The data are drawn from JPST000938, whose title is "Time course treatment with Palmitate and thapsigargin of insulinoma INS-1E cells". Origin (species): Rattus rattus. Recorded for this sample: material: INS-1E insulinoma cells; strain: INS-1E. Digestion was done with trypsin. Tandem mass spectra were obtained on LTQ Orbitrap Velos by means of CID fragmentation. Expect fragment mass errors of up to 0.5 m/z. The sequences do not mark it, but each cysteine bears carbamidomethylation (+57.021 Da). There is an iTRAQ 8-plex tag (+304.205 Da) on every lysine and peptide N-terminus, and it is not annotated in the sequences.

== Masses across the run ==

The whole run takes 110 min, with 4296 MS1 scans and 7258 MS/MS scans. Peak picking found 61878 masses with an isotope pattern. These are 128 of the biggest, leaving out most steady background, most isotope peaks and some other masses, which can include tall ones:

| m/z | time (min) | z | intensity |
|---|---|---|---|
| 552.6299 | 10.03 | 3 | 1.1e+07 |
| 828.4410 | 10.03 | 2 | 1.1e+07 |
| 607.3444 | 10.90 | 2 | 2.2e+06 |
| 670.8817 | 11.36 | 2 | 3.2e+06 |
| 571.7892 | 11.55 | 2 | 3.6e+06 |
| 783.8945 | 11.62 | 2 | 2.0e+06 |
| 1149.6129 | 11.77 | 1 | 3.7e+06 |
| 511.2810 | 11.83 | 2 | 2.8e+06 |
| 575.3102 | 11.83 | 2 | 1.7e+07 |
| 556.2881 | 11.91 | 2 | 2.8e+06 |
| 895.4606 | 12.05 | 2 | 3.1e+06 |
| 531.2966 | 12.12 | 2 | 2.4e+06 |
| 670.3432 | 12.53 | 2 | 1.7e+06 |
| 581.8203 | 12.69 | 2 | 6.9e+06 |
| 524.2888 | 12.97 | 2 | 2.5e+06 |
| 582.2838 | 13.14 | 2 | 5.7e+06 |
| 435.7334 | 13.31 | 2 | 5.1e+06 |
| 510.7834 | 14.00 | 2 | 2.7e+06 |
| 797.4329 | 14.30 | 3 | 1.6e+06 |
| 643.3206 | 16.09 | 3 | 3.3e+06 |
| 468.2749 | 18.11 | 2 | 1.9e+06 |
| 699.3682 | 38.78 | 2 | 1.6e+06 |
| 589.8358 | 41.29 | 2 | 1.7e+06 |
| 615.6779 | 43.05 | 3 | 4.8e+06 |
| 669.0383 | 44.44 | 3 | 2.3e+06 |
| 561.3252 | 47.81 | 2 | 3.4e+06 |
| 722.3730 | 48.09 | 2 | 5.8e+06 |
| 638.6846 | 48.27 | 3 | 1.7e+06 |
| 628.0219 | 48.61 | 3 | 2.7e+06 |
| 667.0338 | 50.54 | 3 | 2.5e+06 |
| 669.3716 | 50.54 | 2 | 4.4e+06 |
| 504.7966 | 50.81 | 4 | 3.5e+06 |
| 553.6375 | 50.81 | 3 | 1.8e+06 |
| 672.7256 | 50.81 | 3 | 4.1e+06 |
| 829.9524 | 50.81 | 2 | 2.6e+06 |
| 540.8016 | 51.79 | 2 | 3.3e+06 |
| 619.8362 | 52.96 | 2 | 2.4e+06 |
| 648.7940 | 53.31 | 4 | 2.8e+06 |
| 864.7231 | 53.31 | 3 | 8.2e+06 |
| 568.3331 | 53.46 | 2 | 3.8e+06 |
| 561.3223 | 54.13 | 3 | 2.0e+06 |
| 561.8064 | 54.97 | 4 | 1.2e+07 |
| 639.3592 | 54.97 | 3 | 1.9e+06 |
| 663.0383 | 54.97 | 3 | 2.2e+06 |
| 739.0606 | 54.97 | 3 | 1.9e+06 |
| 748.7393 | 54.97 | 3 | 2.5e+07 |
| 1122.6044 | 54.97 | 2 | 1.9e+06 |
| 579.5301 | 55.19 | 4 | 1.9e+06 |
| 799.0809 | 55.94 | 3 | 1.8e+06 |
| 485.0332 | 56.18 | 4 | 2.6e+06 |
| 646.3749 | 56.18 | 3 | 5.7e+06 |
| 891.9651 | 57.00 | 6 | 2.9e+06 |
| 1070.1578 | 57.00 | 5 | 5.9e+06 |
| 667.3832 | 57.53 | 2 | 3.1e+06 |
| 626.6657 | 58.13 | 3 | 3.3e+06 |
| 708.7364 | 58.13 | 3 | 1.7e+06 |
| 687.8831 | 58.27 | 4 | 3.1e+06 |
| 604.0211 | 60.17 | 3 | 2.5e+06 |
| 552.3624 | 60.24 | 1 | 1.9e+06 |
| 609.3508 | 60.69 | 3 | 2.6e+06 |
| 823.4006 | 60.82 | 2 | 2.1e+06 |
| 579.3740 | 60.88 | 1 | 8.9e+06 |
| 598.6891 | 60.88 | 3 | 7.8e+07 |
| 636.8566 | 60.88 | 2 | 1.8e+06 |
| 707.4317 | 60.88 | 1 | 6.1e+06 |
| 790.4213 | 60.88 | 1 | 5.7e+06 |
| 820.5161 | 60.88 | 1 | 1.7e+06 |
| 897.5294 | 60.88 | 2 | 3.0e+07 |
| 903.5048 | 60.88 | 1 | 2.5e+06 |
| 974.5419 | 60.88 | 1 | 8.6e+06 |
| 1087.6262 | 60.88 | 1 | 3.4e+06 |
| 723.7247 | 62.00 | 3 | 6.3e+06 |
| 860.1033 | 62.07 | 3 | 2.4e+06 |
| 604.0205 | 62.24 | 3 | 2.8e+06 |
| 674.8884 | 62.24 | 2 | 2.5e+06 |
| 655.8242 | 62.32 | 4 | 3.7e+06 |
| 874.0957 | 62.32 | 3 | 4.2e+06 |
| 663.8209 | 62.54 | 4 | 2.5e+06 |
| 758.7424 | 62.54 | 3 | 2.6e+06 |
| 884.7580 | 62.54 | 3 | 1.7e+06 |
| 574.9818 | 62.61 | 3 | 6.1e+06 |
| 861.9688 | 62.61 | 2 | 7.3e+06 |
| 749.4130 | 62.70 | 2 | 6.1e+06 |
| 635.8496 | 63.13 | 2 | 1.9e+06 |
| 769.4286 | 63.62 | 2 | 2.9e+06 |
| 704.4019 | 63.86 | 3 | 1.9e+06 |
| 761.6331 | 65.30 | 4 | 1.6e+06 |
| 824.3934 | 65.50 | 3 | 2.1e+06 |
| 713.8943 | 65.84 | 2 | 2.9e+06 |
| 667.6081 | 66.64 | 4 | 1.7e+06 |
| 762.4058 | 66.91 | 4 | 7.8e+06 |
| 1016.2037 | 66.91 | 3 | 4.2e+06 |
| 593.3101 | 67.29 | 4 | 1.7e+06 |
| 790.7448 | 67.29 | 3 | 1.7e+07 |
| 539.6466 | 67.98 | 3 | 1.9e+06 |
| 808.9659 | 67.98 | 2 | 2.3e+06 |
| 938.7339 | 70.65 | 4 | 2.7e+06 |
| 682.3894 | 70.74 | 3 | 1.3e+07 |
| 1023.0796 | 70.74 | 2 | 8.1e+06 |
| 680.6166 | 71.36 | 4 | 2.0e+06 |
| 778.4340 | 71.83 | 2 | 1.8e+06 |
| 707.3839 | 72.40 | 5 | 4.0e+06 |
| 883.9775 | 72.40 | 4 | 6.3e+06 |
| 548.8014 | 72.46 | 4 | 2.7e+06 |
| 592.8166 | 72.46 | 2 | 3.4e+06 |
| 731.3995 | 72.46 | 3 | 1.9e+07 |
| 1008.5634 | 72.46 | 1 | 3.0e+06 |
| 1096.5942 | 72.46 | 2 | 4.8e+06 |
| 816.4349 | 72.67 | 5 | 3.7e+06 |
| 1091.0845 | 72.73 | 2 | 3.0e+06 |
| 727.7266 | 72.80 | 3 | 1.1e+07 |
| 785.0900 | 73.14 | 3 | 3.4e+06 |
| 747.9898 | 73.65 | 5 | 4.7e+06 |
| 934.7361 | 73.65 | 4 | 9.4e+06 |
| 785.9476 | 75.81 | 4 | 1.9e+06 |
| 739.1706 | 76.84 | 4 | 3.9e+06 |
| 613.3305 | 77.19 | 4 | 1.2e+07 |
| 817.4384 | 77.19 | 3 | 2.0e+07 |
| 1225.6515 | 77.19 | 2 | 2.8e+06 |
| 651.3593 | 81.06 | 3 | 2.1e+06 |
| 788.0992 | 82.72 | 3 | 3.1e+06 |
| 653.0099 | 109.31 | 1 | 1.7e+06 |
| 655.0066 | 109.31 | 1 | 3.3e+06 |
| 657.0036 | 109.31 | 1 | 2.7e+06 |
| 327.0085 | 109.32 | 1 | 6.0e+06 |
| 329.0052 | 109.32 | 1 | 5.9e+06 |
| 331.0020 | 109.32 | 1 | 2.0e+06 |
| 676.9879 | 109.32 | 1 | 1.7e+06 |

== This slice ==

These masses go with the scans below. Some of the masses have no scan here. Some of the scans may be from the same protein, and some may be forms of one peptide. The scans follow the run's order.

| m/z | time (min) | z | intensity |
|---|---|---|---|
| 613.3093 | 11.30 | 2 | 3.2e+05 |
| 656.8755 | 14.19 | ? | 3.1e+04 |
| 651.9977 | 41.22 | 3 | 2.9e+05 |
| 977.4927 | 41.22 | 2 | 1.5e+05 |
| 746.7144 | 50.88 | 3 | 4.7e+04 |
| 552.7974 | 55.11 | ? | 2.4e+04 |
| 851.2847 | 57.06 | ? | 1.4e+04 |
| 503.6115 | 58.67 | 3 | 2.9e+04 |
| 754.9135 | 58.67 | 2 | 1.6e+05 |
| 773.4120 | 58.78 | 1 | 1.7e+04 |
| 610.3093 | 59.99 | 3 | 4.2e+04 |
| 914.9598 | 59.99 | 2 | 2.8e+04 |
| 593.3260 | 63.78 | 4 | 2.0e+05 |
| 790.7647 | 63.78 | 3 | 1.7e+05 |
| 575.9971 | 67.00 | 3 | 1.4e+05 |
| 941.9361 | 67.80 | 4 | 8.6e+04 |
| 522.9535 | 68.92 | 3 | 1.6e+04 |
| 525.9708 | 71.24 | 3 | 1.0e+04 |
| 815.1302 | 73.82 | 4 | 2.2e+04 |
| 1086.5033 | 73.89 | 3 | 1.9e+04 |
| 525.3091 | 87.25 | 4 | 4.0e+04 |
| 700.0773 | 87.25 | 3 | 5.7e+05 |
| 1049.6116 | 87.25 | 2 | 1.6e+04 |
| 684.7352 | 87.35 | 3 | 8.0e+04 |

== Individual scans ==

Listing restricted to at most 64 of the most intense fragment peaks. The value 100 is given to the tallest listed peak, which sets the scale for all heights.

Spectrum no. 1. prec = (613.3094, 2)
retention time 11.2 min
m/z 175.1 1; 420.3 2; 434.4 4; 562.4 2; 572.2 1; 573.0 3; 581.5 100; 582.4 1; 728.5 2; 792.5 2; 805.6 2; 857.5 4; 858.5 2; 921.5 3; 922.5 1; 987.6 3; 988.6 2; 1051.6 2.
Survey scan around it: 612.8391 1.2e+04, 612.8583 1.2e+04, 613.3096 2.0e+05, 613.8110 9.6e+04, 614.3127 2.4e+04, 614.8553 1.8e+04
Best match: EQM[Oxidation]INDR, 0.80 or none of these, 0.20
Identified fragments:
y(1): 175.1
b(1): 434.4
b(2): 562.4
b(6): 1051.6

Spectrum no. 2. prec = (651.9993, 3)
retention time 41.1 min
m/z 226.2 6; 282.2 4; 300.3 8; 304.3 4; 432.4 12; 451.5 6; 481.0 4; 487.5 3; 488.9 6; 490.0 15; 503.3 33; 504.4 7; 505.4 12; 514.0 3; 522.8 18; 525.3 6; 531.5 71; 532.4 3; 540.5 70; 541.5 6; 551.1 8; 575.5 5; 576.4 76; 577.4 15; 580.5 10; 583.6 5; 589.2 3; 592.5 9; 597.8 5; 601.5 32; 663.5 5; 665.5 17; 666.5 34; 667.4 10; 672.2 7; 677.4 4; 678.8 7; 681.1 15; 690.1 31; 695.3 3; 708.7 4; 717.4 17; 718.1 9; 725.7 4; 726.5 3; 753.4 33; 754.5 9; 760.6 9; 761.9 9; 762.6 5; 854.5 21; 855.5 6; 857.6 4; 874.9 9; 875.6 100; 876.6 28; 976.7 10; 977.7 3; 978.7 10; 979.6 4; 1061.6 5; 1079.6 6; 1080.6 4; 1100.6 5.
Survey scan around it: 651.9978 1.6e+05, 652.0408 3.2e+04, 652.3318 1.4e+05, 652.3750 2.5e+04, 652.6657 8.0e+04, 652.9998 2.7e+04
Best match: SLAPSDPQTSYAQER, 0.99
Identified fragments:
y(2): 304.3
y(3): 432.4
y(4): 503.3
y(4) isotope: 504.4
b(2): 505.4
y(9)-18^2+: 531.5
y(9)^2+: 540.5
b(8)^2+: 551.1
b(3): 576.4
b(3) isotope: 577.4
b(9)-18^2+: 592.5
y(10)^2+: 597.8
b(9)^2+: 601.5
y(5): 666.5
y(5) isotope: 667.4
y(12)-18^2+: 681.1
y(12)^2+: 690.1
y(6): 753.4
y(6) isotope: 754.5
b(5): 760.6
b(12)^2+: 761.9
y(7): 854.5
y(7) isotope: 855.5
b(6)-18: 857.6
b(6): 875.6
b(6) isotope: 876.6
y(9)-18: 1061.6
y(9): 1079.6
y(9) isotope: 1080.6
b(8): 1100.6

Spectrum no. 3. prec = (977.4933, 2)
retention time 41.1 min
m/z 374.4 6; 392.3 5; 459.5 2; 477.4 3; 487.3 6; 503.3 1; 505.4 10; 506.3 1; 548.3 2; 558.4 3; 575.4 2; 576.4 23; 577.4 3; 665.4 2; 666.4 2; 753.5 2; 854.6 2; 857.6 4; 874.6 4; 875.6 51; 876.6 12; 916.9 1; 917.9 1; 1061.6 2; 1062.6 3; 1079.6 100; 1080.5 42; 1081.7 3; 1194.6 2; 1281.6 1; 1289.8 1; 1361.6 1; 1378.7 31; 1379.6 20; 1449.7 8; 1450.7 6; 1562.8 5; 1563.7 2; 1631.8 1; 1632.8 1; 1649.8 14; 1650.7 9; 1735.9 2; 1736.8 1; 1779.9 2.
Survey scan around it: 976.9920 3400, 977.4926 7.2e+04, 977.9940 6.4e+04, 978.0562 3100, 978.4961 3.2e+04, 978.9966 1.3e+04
The same neutral mass as scan 2, at another charge and at about the same time. The peaks in common include that scan's b(2), b(3), b(6), y(4), y(5), y(6) and y(9).
Best match: SLAPSDPQTSYAQER, 0.99
Identified fragments:
b(1): 392.3
a(2): 477.4
b(2)-18: 487.3
y(4): 503.3
b(2): 505.4
b(2) isotope: 506.3
a(3): 548.3
b(3)-18: 558.4
b(3): 576.4
b(3) isotope: 577.4
y(5): 666.4
y(6): 753.5
b(6)-18: 857.6
b(6): 875.6
b(6) isotope: 876.6
y(9)-18: 1061.6
y(9)-17: 1062.6
y(9): 1079.6
y(9) isotope: 1080.5
y(12)-17: 1361.6
y(12): 1378.7
y(12) isotope: 1379.6
y(13): 1449.7
y(13) isotope: 1450.7
y(14): 1562.8
y(14) isotope: 1563.7
b(14): 1779.9

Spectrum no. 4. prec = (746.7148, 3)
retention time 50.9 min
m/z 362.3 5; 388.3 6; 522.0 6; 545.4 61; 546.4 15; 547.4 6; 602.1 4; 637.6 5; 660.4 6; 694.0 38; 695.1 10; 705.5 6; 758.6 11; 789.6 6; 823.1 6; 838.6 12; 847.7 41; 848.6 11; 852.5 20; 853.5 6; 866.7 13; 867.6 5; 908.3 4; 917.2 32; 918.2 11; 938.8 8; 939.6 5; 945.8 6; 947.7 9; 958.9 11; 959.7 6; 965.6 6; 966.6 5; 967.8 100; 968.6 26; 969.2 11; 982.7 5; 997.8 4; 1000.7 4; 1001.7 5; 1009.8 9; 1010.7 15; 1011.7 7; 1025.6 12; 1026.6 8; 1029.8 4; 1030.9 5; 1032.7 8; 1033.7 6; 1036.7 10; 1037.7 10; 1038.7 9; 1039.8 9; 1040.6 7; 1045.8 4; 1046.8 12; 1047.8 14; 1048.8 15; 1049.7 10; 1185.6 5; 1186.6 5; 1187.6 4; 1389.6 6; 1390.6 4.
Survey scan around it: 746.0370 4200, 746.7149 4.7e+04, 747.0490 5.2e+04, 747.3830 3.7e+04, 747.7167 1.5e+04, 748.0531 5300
Best match: TTSEELACPREDLSVAR, 0.99
Identified fragments:
y(9)^2+: 522.0
y(5): 545.4
y(5) isotope: 546.4
y(10)^2+: 602.1
y(11)^2+: 637.6
y(6): 660.4
y(12)^2+: 694.0
b(4)-18: 705.5
y(13)^2+: 758.6
y(7): 789.6
y(14)^2+: 823.1
b(12)-18^2+: 838.6
b(12)^2+: 847.7
b(5): 852.5
b(5) isotope: 853.5
y(15)^2+: 866.7
y(16)^2+: 917.2
y(8): 945.8
b(14)^2+: 947.7
b(6): 965.6
y(9)-17: 1025.6
y(9)-17 isotope: 1026.6
b(16)^2+: 1032.7
b(7): 1036.7

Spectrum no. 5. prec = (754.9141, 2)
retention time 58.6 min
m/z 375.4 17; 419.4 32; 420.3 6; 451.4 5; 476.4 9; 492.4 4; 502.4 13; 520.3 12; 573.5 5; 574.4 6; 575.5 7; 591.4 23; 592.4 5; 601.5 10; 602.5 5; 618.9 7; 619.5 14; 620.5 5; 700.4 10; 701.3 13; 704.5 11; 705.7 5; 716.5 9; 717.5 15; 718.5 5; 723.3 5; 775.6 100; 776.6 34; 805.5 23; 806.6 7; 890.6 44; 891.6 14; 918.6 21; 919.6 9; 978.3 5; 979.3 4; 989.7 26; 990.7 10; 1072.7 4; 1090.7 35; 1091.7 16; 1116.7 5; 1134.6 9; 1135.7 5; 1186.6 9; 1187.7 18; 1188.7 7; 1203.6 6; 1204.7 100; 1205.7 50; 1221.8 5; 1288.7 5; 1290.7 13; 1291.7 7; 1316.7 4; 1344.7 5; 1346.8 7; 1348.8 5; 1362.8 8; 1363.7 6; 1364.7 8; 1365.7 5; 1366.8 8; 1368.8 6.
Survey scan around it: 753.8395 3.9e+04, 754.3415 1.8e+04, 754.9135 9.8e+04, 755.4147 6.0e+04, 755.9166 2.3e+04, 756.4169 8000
Best match: NTVDAISESLR, 0.99
Identified fragments:
y(3): 375.4
b(1): 419.4
b(1) isotope: 420.3
a(2): 492.4
b(2)-18: 502.4
b(2): 520.3
y(5)-18: 573.5
y(5)-17: 574.4
y(5): 591.4
y(5) isotope: 592.4
b(3)-18: 601.5
b(3): 619.5
b(3) isotope: 620.5
y(6): 704.5
y(6) isotope: 705.7
b(4)-18: 716.5
b(4)-17: 717.5
b(4)-17 isotope: 718.5
y(7): 775.6
y(7) isotope: 776.6
b(5): 805.5
b(5) isotope: 806.6
y(8): 890.6
y(8) isotope: 891.6
b(6): 918.6
b(6) isotope: 919.6
y(9): 989.7
y(9) isotope: 990.7
y(10)-18: 1072.7
y(10): 1090.7
y(10) isotope: 1091.7
b(8)-18: 1116.7
b(8): 1134.6
b(8) isotope: 1135.7
b(9)-18: 1203.6
b(9)-17: 1204.7
b(9)-17 isotope: 1205.7
b(9): 1221.8
b(10)-18: 1316.7

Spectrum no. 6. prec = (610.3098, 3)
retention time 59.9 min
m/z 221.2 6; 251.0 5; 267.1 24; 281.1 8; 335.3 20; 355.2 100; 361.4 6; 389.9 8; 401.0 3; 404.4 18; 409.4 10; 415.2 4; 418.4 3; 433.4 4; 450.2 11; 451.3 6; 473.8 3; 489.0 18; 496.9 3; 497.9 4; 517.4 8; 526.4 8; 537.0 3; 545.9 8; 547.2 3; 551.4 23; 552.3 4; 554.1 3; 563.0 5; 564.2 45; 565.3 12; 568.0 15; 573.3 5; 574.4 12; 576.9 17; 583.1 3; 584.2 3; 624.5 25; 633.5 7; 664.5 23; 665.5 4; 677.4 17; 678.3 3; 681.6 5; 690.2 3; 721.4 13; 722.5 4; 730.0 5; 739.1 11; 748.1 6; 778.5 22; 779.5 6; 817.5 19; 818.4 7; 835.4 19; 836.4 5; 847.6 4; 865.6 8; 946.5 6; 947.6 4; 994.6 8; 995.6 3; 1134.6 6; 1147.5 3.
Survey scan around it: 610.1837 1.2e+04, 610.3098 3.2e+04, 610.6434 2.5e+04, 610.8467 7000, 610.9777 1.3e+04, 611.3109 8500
Best match: VFLGGSEGTLNDCR, 0.99
Identified fragments:
y(2): 335.3
b(1): 404.4
y(7)-18^2+: 409.4
y(7)^2+: 418.4
y(3): 450.2
b(7)-18^2+: 489.0
b(7)^2+: 497.9
y(10)-18^2+: 545.9
b(2): 551.4
b(2) isotope: 552.3
y(4): 564.2
y(4) isotope: 565.3
b(9)-18^2+: 568.0
y(11)-18^2+: 574.4
b(9)^2+: 576.9
b(10)-18^2+: 624.5
b(10)^2+: 633.5
b(3): 664.5
b(3) isotope: 665.5
y(5): 677.4
y(5) isotope: 678.3
b(4): 721.4
b(4) isotope: 722.5
b(12)-18^2+: 739.1
b(12)^2+: 748.1
b(5) or y(6): 778.5
y(7)-18: 817.5
y(7): 835.4
y(7) isotope: 836.4
b(6)-18: 847.6
b(6): 865.6
y(8)-18: 946.5
y(8)-18 isotope: 947.6
b(7): 994.6
b(7) isotope: 995.6
b(9)-18: 1134.6
y(11)-18: 1147.5

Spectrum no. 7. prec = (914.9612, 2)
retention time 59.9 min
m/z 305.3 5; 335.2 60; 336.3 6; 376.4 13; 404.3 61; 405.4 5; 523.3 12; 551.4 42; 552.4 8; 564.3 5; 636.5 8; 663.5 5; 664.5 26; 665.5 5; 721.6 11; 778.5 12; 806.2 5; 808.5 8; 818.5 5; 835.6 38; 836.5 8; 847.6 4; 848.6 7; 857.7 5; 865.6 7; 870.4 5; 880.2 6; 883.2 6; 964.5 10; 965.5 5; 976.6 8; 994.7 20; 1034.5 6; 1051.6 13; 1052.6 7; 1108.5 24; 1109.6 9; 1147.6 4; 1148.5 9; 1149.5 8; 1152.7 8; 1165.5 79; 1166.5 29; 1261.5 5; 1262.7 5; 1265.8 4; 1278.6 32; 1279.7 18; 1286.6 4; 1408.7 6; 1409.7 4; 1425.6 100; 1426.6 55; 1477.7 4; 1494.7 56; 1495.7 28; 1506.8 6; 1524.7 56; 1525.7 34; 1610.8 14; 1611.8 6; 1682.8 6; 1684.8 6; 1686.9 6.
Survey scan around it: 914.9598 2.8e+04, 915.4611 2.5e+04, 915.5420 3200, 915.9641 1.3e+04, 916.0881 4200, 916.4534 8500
Same neutral mass as scan 6, at another charge and at about the same time. The peaks in common include scan 6's b(2), b(3), b(4), b(6), b(7), y(2), y(4) and y(7).
Best match: VFLGGSEGTLNDCR, 0.99
Identified fragments:
y(2): 335.2
a(1): 376.4
b(1): 404.3
b(1) isotope: 405.4
a(2): 523.3
b(2): 551.4
b(2) isotope: 552.4
y(4): 564.3
a(3): 636.5
b(3): 664.5
b(3) isotope: 665.5
b(4): 721.6
b(5) or y(6): 778.5
y(7)-17: 818.5
y(7): 835.6
y(7) isotope: 836.5
b(6)-18: 847.6
b(6)-17: 848.6
b(6): 865.6
y(8): 964.5
y(8) isotope: 965.5
b(7)-18: 976.6
b(7): 994.7
y(9)-17: 1034.5
y(9) or b(8): 1051.6
y(10): 1108.5
y(10) isotope: 1109.6
y(11)-18: 1147.6
y(11)-17: 1148.5
b(9): 1152.7
y(11): 1165.5
y(11) isotope: 1166.5
b(10): 1265.8
y(12): 1278.6
y(12) isotope: 1279.7
y(13)-17: 1408.7
y(13)-17 isotope: 1409.7
y(13): 1425.6
y(13) isotope: 1426.6
b(12)-17: 1477.7
b(12): 1494.7
b(12) isotope: 1495.7

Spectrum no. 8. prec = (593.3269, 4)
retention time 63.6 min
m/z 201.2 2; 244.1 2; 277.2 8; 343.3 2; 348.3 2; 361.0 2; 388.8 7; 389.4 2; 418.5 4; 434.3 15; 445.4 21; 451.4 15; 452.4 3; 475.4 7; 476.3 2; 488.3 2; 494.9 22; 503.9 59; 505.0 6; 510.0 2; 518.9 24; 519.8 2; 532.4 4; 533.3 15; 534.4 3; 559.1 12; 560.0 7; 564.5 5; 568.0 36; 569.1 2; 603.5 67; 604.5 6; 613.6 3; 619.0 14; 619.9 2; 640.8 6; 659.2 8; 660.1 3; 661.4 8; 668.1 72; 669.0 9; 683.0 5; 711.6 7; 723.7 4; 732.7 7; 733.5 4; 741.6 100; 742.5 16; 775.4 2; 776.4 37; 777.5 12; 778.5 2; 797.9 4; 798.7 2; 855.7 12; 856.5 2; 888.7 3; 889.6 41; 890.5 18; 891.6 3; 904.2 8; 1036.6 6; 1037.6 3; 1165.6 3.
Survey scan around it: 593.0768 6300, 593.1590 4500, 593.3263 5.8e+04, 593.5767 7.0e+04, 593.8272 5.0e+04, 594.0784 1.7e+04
Best match: EVQDLFEAQGNDRLK, 0.99
Identified fragments:
b(1): 434.3
b(5)^2+: 445.4
y(1): 451.4
y(1) isotope: 452.4
y(5)^2+: 475.4
y(10)^3+ or y(6)-18^2+: 494.9
y(6)^2+: 503.9
b(6)^2+: 518.9
b(2): 533.3
b(2) isotope: 534.4
y(2): 564.5
y(7)^2+: 568.0
y(8)^2+: 603.5
b(8)^2+: 619.0
b(3): 661.4
y(9)^2+: 668.1
b(9)^2+: 683.0
b(10)^2+: 711.6
y(10)^2+: 741.6
b(4): 776.4
b(4) isotope: 777.5
y(11)^2+: 797.9
y(12)^2+: 855.7
b(5): 889.6
b(5) isotope: 890.5
b(13)^2+: 904.2
b(6): 1036.6
b(6) isotope: 1037.6
b(7): 1165.6

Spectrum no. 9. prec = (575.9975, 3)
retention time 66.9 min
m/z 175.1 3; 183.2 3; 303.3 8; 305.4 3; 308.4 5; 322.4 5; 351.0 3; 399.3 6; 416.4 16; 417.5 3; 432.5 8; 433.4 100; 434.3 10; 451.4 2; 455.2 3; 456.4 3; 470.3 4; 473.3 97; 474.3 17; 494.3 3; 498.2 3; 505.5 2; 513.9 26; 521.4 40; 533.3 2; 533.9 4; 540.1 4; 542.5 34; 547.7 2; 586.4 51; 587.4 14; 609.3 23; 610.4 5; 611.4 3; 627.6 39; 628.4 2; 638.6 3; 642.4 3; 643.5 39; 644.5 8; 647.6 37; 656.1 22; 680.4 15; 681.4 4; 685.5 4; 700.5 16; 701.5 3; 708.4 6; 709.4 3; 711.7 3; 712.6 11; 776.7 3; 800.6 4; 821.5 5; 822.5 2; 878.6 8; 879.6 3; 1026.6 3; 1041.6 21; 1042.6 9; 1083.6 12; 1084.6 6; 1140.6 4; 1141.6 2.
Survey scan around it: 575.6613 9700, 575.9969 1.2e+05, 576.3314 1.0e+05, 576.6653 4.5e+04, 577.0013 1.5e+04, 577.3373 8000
Best match: QPIGPEDVLGLQR, 0.99
Identified fragments:
y(1): 175.1
y(2): 303.3
y(3): 416.4
y(3) isotope: 417.5
b(1): 433.4
b(1) isotope: 434.3
y(4): 473.3
y(4) isotope: 474.3
y(9)^2+: 513.9
b(7)^2+: 521.4
y(10)^2+: 542.5
y(5): 586.4
y(5) isotope: 587.4
b(9)^2+: 627.6
b(3): 643.5
b(3) isotope: 644.5
y(12)^2+: 647.6
b(10)^2+: 656.1
y(6): 685.5
b(4): 700.5
b(4) isotope: 701.5
b(11)^2+: 712.6
b(12)^2+: 776.7
y(7): 800.6
y(9): 1026.6
b(7): 1041.6
b(7) isotope: 1042.6
y(10): 1083.6
y(10) isotope: 1084.6
b(8): 1140.6
b(8) isotope: 1141.6

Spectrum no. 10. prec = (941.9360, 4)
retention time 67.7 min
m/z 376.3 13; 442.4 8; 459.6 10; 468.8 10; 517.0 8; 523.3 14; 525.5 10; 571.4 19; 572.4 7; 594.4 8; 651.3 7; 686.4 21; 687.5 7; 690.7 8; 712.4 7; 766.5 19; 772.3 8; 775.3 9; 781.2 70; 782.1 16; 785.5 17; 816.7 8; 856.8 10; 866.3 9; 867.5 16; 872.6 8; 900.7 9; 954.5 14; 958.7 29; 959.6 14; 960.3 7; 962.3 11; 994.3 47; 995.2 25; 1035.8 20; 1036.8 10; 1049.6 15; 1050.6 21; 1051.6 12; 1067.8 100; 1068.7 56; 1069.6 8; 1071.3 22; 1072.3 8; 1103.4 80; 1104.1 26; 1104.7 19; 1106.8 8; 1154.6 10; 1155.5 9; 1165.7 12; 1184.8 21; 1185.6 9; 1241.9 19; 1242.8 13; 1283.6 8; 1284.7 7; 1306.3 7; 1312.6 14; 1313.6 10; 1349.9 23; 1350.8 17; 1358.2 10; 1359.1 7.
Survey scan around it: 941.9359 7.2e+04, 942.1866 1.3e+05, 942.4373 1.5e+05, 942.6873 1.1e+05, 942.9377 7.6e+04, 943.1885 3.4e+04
Best match: AM[Oxidation]AGDTSLSENYAFAGM[Oxidation]YHVFDQHVDEAVPR, 0.99
Identified fragments:
b(1): 376.3
y(4): 442.4
b(2): 523.3
y(5): 571.4
y(5) isotope: 572.4
b(3): 594.4
b(4): 651.3
y(6): 686.4
y(6) isotope: 687.5
y(18)^3+: 712.4
b(5): 766.5
b(12)^2+: 781.2
y(7): 785.5
b(13)^2+: 816.7
b(6): 867.5
b(7): 954.5
y(16)^2+: 958.7
y(17)^2+ or b(24)^3+: 994.3
b(8)-18: 1049.6
y(9): 1050.6
y(9) isotope: 1051.6
y(18)^2+: 1067.8
y(19)^2+: 1103.4
b(9): 1154.6
y(10): 1165.7
y(20)^2+: 1184.8
y(21)^2+: 1241.9
b(10): 1283.6
b(10) isotope: 1284.7
y(22)^2+: 1306.3
y(11): 1312.6
y(11) isotope: 1313.6
y(23)^2+: 1349.9
b(22)^2+: 1358.2

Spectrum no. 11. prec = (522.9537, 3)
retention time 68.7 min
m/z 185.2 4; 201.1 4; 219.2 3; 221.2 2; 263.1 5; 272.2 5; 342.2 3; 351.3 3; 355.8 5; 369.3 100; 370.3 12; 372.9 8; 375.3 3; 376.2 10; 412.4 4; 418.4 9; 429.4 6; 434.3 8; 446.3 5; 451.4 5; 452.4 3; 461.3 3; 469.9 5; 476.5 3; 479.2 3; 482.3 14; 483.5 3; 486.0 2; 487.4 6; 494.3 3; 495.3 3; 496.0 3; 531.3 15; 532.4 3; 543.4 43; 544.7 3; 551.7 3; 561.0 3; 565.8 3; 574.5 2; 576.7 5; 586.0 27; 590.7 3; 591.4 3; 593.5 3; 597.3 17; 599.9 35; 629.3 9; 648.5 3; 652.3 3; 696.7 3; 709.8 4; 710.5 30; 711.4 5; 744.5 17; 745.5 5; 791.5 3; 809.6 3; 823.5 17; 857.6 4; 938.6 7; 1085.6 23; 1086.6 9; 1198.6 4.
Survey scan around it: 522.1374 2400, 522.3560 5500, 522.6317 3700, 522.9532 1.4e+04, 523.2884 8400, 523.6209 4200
Best match: EYLLDM[Oxidation]IPPR, 0.99
Identified fragments:
y(3)^2+: 185.2
y(2): 272.2
y(3): 369.3
y(3) isotope: 370.3
y(6)^2+: 372.9
y(7)^2+: 429.4
b(1): 434.3
b(5)^2+: 469.9
y(4): 482.3
y(4) isotope: 483.5
y(8)^2+: 486.0
b(6)^2+: 543.4
b(2): 597.3
b(7)^2+: 599.9
y(5): 629.3
b(8)^2+: 648.5
b(3): 710.5
b(3) isotope: 711.4
y(6): 744.5
y(6) isotope: 745.5
b(4): 823.5
y(7): 857.6
b(5): 938.6
b(6): 1085.6
b(6) isotope: 1086.6
b(7): 1198.6

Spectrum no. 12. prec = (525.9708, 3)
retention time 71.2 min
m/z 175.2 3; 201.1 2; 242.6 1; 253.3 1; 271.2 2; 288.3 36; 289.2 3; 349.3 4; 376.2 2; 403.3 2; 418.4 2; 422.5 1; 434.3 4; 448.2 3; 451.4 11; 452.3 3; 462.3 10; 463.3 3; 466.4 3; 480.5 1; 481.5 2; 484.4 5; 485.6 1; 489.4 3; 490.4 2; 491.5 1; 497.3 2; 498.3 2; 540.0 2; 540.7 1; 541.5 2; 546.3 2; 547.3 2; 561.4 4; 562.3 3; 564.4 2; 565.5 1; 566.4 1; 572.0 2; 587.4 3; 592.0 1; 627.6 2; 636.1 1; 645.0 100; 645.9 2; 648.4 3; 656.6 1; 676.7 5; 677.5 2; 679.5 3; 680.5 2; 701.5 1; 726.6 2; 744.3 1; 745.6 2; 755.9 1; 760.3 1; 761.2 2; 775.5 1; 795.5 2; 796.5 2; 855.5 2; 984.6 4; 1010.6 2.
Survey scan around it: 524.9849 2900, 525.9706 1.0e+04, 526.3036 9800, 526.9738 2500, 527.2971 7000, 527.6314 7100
Best match: ELVERLEDLR, 0.98
Identified fragments:
y(1): 175.2
y(2): 288.3
b(1): 434.3
b(2): 547.3
b(7)^2+: 587.4
b(8)^2+: 645.0

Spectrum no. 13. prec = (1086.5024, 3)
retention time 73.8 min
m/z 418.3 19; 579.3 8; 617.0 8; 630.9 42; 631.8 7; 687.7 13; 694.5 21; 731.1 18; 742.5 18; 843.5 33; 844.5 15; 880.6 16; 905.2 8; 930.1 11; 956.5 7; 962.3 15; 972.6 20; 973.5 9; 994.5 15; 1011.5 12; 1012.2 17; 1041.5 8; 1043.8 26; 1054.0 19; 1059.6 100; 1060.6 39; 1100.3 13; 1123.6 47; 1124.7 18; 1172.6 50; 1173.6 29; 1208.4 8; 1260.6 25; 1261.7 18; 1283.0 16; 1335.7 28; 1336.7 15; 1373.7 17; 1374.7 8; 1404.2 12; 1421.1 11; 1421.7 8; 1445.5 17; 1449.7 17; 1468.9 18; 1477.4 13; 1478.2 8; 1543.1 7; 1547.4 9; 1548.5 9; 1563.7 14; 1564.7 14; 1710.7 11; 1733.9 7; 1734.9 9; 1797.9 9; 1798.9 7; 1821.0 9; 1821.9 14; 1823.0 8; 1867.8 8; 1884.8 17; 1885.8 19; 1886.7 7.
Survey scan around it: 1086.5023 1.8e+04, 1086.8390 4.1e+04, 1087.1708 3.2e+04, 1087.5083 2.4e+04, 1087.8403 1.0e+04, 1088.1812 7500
Best match: LFEGENEHLSSM[Oxidation]NNYLSETYQEFR, 0.99
Identified fragments:
b(1): 418.3
y(4): 579.3
b(8)^2+: 630.9
b(9)^2+: 687.7
b(3): 694.5
b(10)^2+: 731.1
y(5): 742.5
y(6): 843.5
y(6) isotope: 844.5
b(5): 880.6
b(13)^2+: 905.2
b(14)^2+: 962.3
y(7): 972.6
y(7) isotope: 973.5
b(6): 994.5
y(8)-18: 1041.5
b(15)^2+: 1043.8
y(8): 1059.6
y(8) isotope: 1060.6
b(16)^2+: 1100.3
b(7): 1123.6
b(7) isotope: 1124.7
y(9): 1172.6
y(9) isotope: 1173.6
b(18)^2+: 1208.4
b(8): 1260.6
b(8) isotope: 1261.7
y(21)^2+: 1283.0
y(10): 1335.7
y(10) isotope: 1336.7
b(9): 1373.7
b(9) isotope: 1374.7
b(21)^2+: 1404.2
y(23)^2+: 1421.1
y(11): 1449.7
b(22)^2+: 1468.9
y(12): 1563.7
y(12) isotope: 1564.7
y(13): 1710.7
y(14): 1797.9
y(14) isotope: 1798.9
y(15)-17: 1867.8
y(15): 1884.8
y(15) isotope: 1885.8

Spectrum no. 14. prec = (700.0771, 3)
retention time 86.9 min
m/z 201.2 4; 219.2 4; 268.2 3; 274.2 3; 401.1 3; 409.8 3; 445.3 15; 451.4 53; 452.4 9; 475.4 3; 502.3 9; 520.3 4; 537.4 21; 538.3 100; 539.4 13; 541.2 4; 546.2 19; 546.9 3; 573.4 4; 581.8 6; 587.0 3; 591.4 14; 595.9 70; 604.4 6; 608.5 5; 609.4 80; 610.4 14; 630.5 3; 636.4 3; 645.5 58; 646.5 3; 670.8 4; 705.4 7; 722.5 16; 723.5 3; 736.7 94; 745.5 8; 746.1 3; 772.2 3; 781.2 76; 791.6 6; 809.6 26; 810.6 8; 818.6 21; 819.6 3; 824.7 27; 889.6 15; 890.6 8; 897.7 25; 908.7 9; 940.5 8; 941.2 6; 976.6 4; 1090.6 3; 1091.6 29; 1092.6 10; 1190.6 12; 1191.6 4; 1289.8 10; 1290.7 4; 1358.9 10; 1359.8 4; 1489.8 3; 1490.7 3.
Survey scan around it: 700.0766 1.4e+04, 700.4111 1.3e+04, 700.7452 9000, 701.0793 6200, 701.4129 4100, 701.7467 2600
Best match: GLETIASDVVSLASK, 0.99
Identified fragments:
b(6)^2+: 445.3
y(1): 451.4
y(1) isotope: 452.4
b(2): 475.4
y(2)-18: 520.3
b(8)-18^2+: 537.4
y(2): 538.3
y(2) isotope: 539.4
b(8)^2+: 546.2
b(9)-18^2+: 587.0
y(3)-18: 591.4
b(9)^2+: 595.9
b(3): 604.4
y(3): 609.4
y(3) isotope: 610.4
b(10)-18^2+: 636.4
b(10)^2+: 645.5
b(4): 705.4
y(4): 722.5
y(4) isotope: 723.5
b(12)-18^2+: 736.7
b(12)^2+: 745.5
b(13)^2+: 781.2
y(5)-18: 791.6
y(5): 809.6
y(5) isotope: 810.6
b(5): 818.6
b(5) isotope: 819.6
b(14)^2+: 824.7
b(6): 889.6
y(6): 908.7
b(7): 976.6
b(8): 1091.6
b(8) isotope: 1092.6
b(9): 1190.6
b(9) isotope: 1191.6
b(10): 1289.8
b(10) isotope: 1290.7
b(11)-18: 1358.9
b(11)-18 isotope: 1359.8
b(12): 1489.8
b(12) isotope: 1490.7

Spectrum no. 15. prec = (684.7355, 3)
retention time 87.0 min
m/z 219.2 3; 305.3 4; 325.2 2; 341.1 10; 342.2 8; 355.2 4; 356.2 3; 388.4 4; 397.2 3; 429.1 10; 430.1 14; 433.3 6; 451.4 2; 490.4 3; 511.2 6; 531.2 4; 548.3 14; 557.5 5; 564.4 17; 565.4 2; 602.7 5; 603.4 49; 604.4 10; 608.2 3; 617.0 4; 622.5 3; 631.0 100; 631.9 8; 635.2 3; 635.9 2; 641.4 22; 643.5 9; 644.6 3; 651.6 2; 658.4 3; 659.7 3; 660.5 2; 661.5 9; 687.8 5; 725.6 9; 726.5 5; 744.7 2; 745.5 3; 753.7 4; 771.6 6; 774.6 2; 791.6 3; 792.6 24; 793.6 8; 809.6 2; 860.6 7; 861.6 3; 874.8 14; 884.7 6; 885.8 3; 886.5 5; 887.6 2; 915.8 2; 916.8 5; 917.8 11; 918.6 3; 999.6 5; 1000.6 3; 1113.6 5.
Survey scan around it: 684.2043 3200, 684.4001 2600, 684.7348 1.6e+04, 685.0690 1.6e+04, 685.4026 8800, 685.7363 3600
Best match: no peptide assigned

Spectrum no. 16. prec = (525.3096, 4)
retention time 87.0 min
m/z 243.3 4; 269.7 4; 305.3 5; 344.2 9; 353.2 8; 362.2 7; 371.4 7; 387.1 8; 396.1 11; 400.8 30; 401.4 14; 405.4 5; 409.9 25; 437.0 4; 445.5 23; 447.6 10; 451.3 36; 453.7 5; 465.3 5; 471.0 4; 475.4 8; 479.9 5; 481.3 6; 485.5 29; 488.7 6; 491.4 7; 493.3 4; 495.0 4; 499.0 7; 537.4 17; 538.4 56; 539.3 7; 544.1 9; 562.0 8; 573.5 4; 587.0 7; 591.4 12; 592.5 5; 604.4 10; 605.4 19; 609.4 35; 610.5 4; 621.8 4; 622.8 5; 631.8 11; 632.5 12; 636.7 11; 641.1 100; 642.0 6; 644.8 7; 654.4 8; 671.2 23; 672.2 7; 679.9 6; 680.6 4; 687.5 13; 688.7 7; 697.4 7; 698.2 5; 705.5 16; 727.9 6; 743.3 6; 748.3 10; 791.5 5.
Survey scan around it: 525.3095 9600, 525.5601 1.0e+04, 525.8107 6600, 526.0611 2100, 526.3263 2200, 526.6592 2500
The same neutral mass as scan 14, at another charge and at about the same time. Recurring here: scan 14's b(2), b(3), b(6)^2+, y(1), y(2) and y(3).
Best match: GLETIASDVVSLASK, 0.99
Identified fragments:
b(1): 362.2
b(6)^2+: 445.5
y(1): 451.3
b(2): 475.4
b(8)-18^2+: 537.4
y(2): 538.4
y(2) isotope: 539.3
y(8)^2+: 562.0
y(3)-18: 591.4
b(3): 604.4
y(9)^2+: 605.4
y(3): 609.4
y(3) isotope: 610.5
y(10)^2+: 641.1
b(4)-18: 687.5
b(4) or y(4)-17: 705.5
y(12)^2+: 748.3
y(5)-18: 791.5

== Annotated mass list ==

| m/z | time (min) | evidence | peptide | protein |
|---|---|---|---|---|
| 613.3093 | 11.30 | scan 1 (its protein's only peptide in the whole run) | EQM[Oxidation]INDR (uncertain) | Cdc26, if the peptide is right (rests on one peptide) |
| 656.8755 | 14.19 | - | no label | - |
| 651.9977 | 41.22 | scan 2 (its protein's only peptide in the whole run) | SLAPSDPQTSYAQER | Peg3 (rests on one peptide) |
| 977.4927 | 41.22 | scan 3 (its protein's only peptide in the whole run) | SLAPSDPQTSYAQER | Peg3 (rests on one peptide) |
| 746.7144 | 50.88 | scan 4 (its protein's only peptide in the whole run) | TTSEELACPREDLSVAR | Xpo6 (rests on one peptide) |
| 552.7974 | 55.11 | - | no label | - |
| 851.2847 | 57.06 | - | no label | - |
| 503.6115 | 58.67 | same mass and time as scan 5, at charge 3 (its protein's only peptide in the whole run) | NTVDAISESLR | Pkd2 (rests on one peptide) |
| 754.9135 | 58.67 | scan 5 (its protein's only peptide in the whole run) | NTVDAISESLR | Pkd2 (rests on one peptide) |
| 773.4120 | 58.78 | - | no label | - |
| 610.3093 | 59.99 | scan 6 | VFLGGSEGTLNDCR | Uhrf2 |
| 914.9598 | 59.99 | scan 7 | VFLGGSEGTLNDCR | Uhrf2 |
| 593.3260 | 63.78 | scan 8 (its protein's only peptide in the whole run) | EVQDLFEAQGNDRLK | Unc45a (rests on one peptide) |
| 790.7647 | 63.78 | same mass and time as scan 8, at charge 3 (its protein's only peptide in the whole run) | EVQDLFEAQGNDRLK | Unc45a (rests on one peptide) |
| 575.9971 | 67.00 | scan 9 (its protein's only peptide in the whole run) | QPIGPEDVLGLQR | Unc119 (rests on one peptide) |
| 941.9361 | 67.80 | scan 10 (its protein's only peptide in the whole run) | AM[Oxidation]AGDTSLSENYAFAGM[Oxidation]YHVFDQHVDEAVPR | Wdr13 (rests on one peptide) |
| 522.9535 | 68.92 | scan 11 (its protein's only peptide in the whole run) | EYLLDM[Oxidation]IPPR | Gatad2a (rests on one peptide) |
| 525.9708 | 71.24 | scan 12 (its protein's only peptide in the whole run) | ELVERLEDLR | Mcu (rests on one peptide) |
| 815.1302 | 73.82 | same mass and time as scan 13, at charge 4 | LFEGENEHLSSM[Oxidation]NNYLSETYQEFR | Iqgap2 |
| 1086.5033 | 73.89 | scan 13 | LFEGENEHLSSM[Oxidation]NNYLSETYQEFR | Iqgap2 |
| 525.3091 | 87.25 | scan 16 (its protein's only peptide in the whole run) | GLETIASDVVSLASK | Dlat (rests on one peptide) |
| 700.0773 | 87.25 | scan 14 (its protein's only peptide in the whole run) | GLETIASDVVSLASK | Dlat (rests on one peptide) |
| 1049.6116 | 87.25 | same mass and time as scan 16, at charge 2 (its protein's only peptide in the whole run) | GLETIASDVVSLASK | Dlat (rests on one peptide) |
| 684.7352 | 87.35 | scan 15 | no label | - |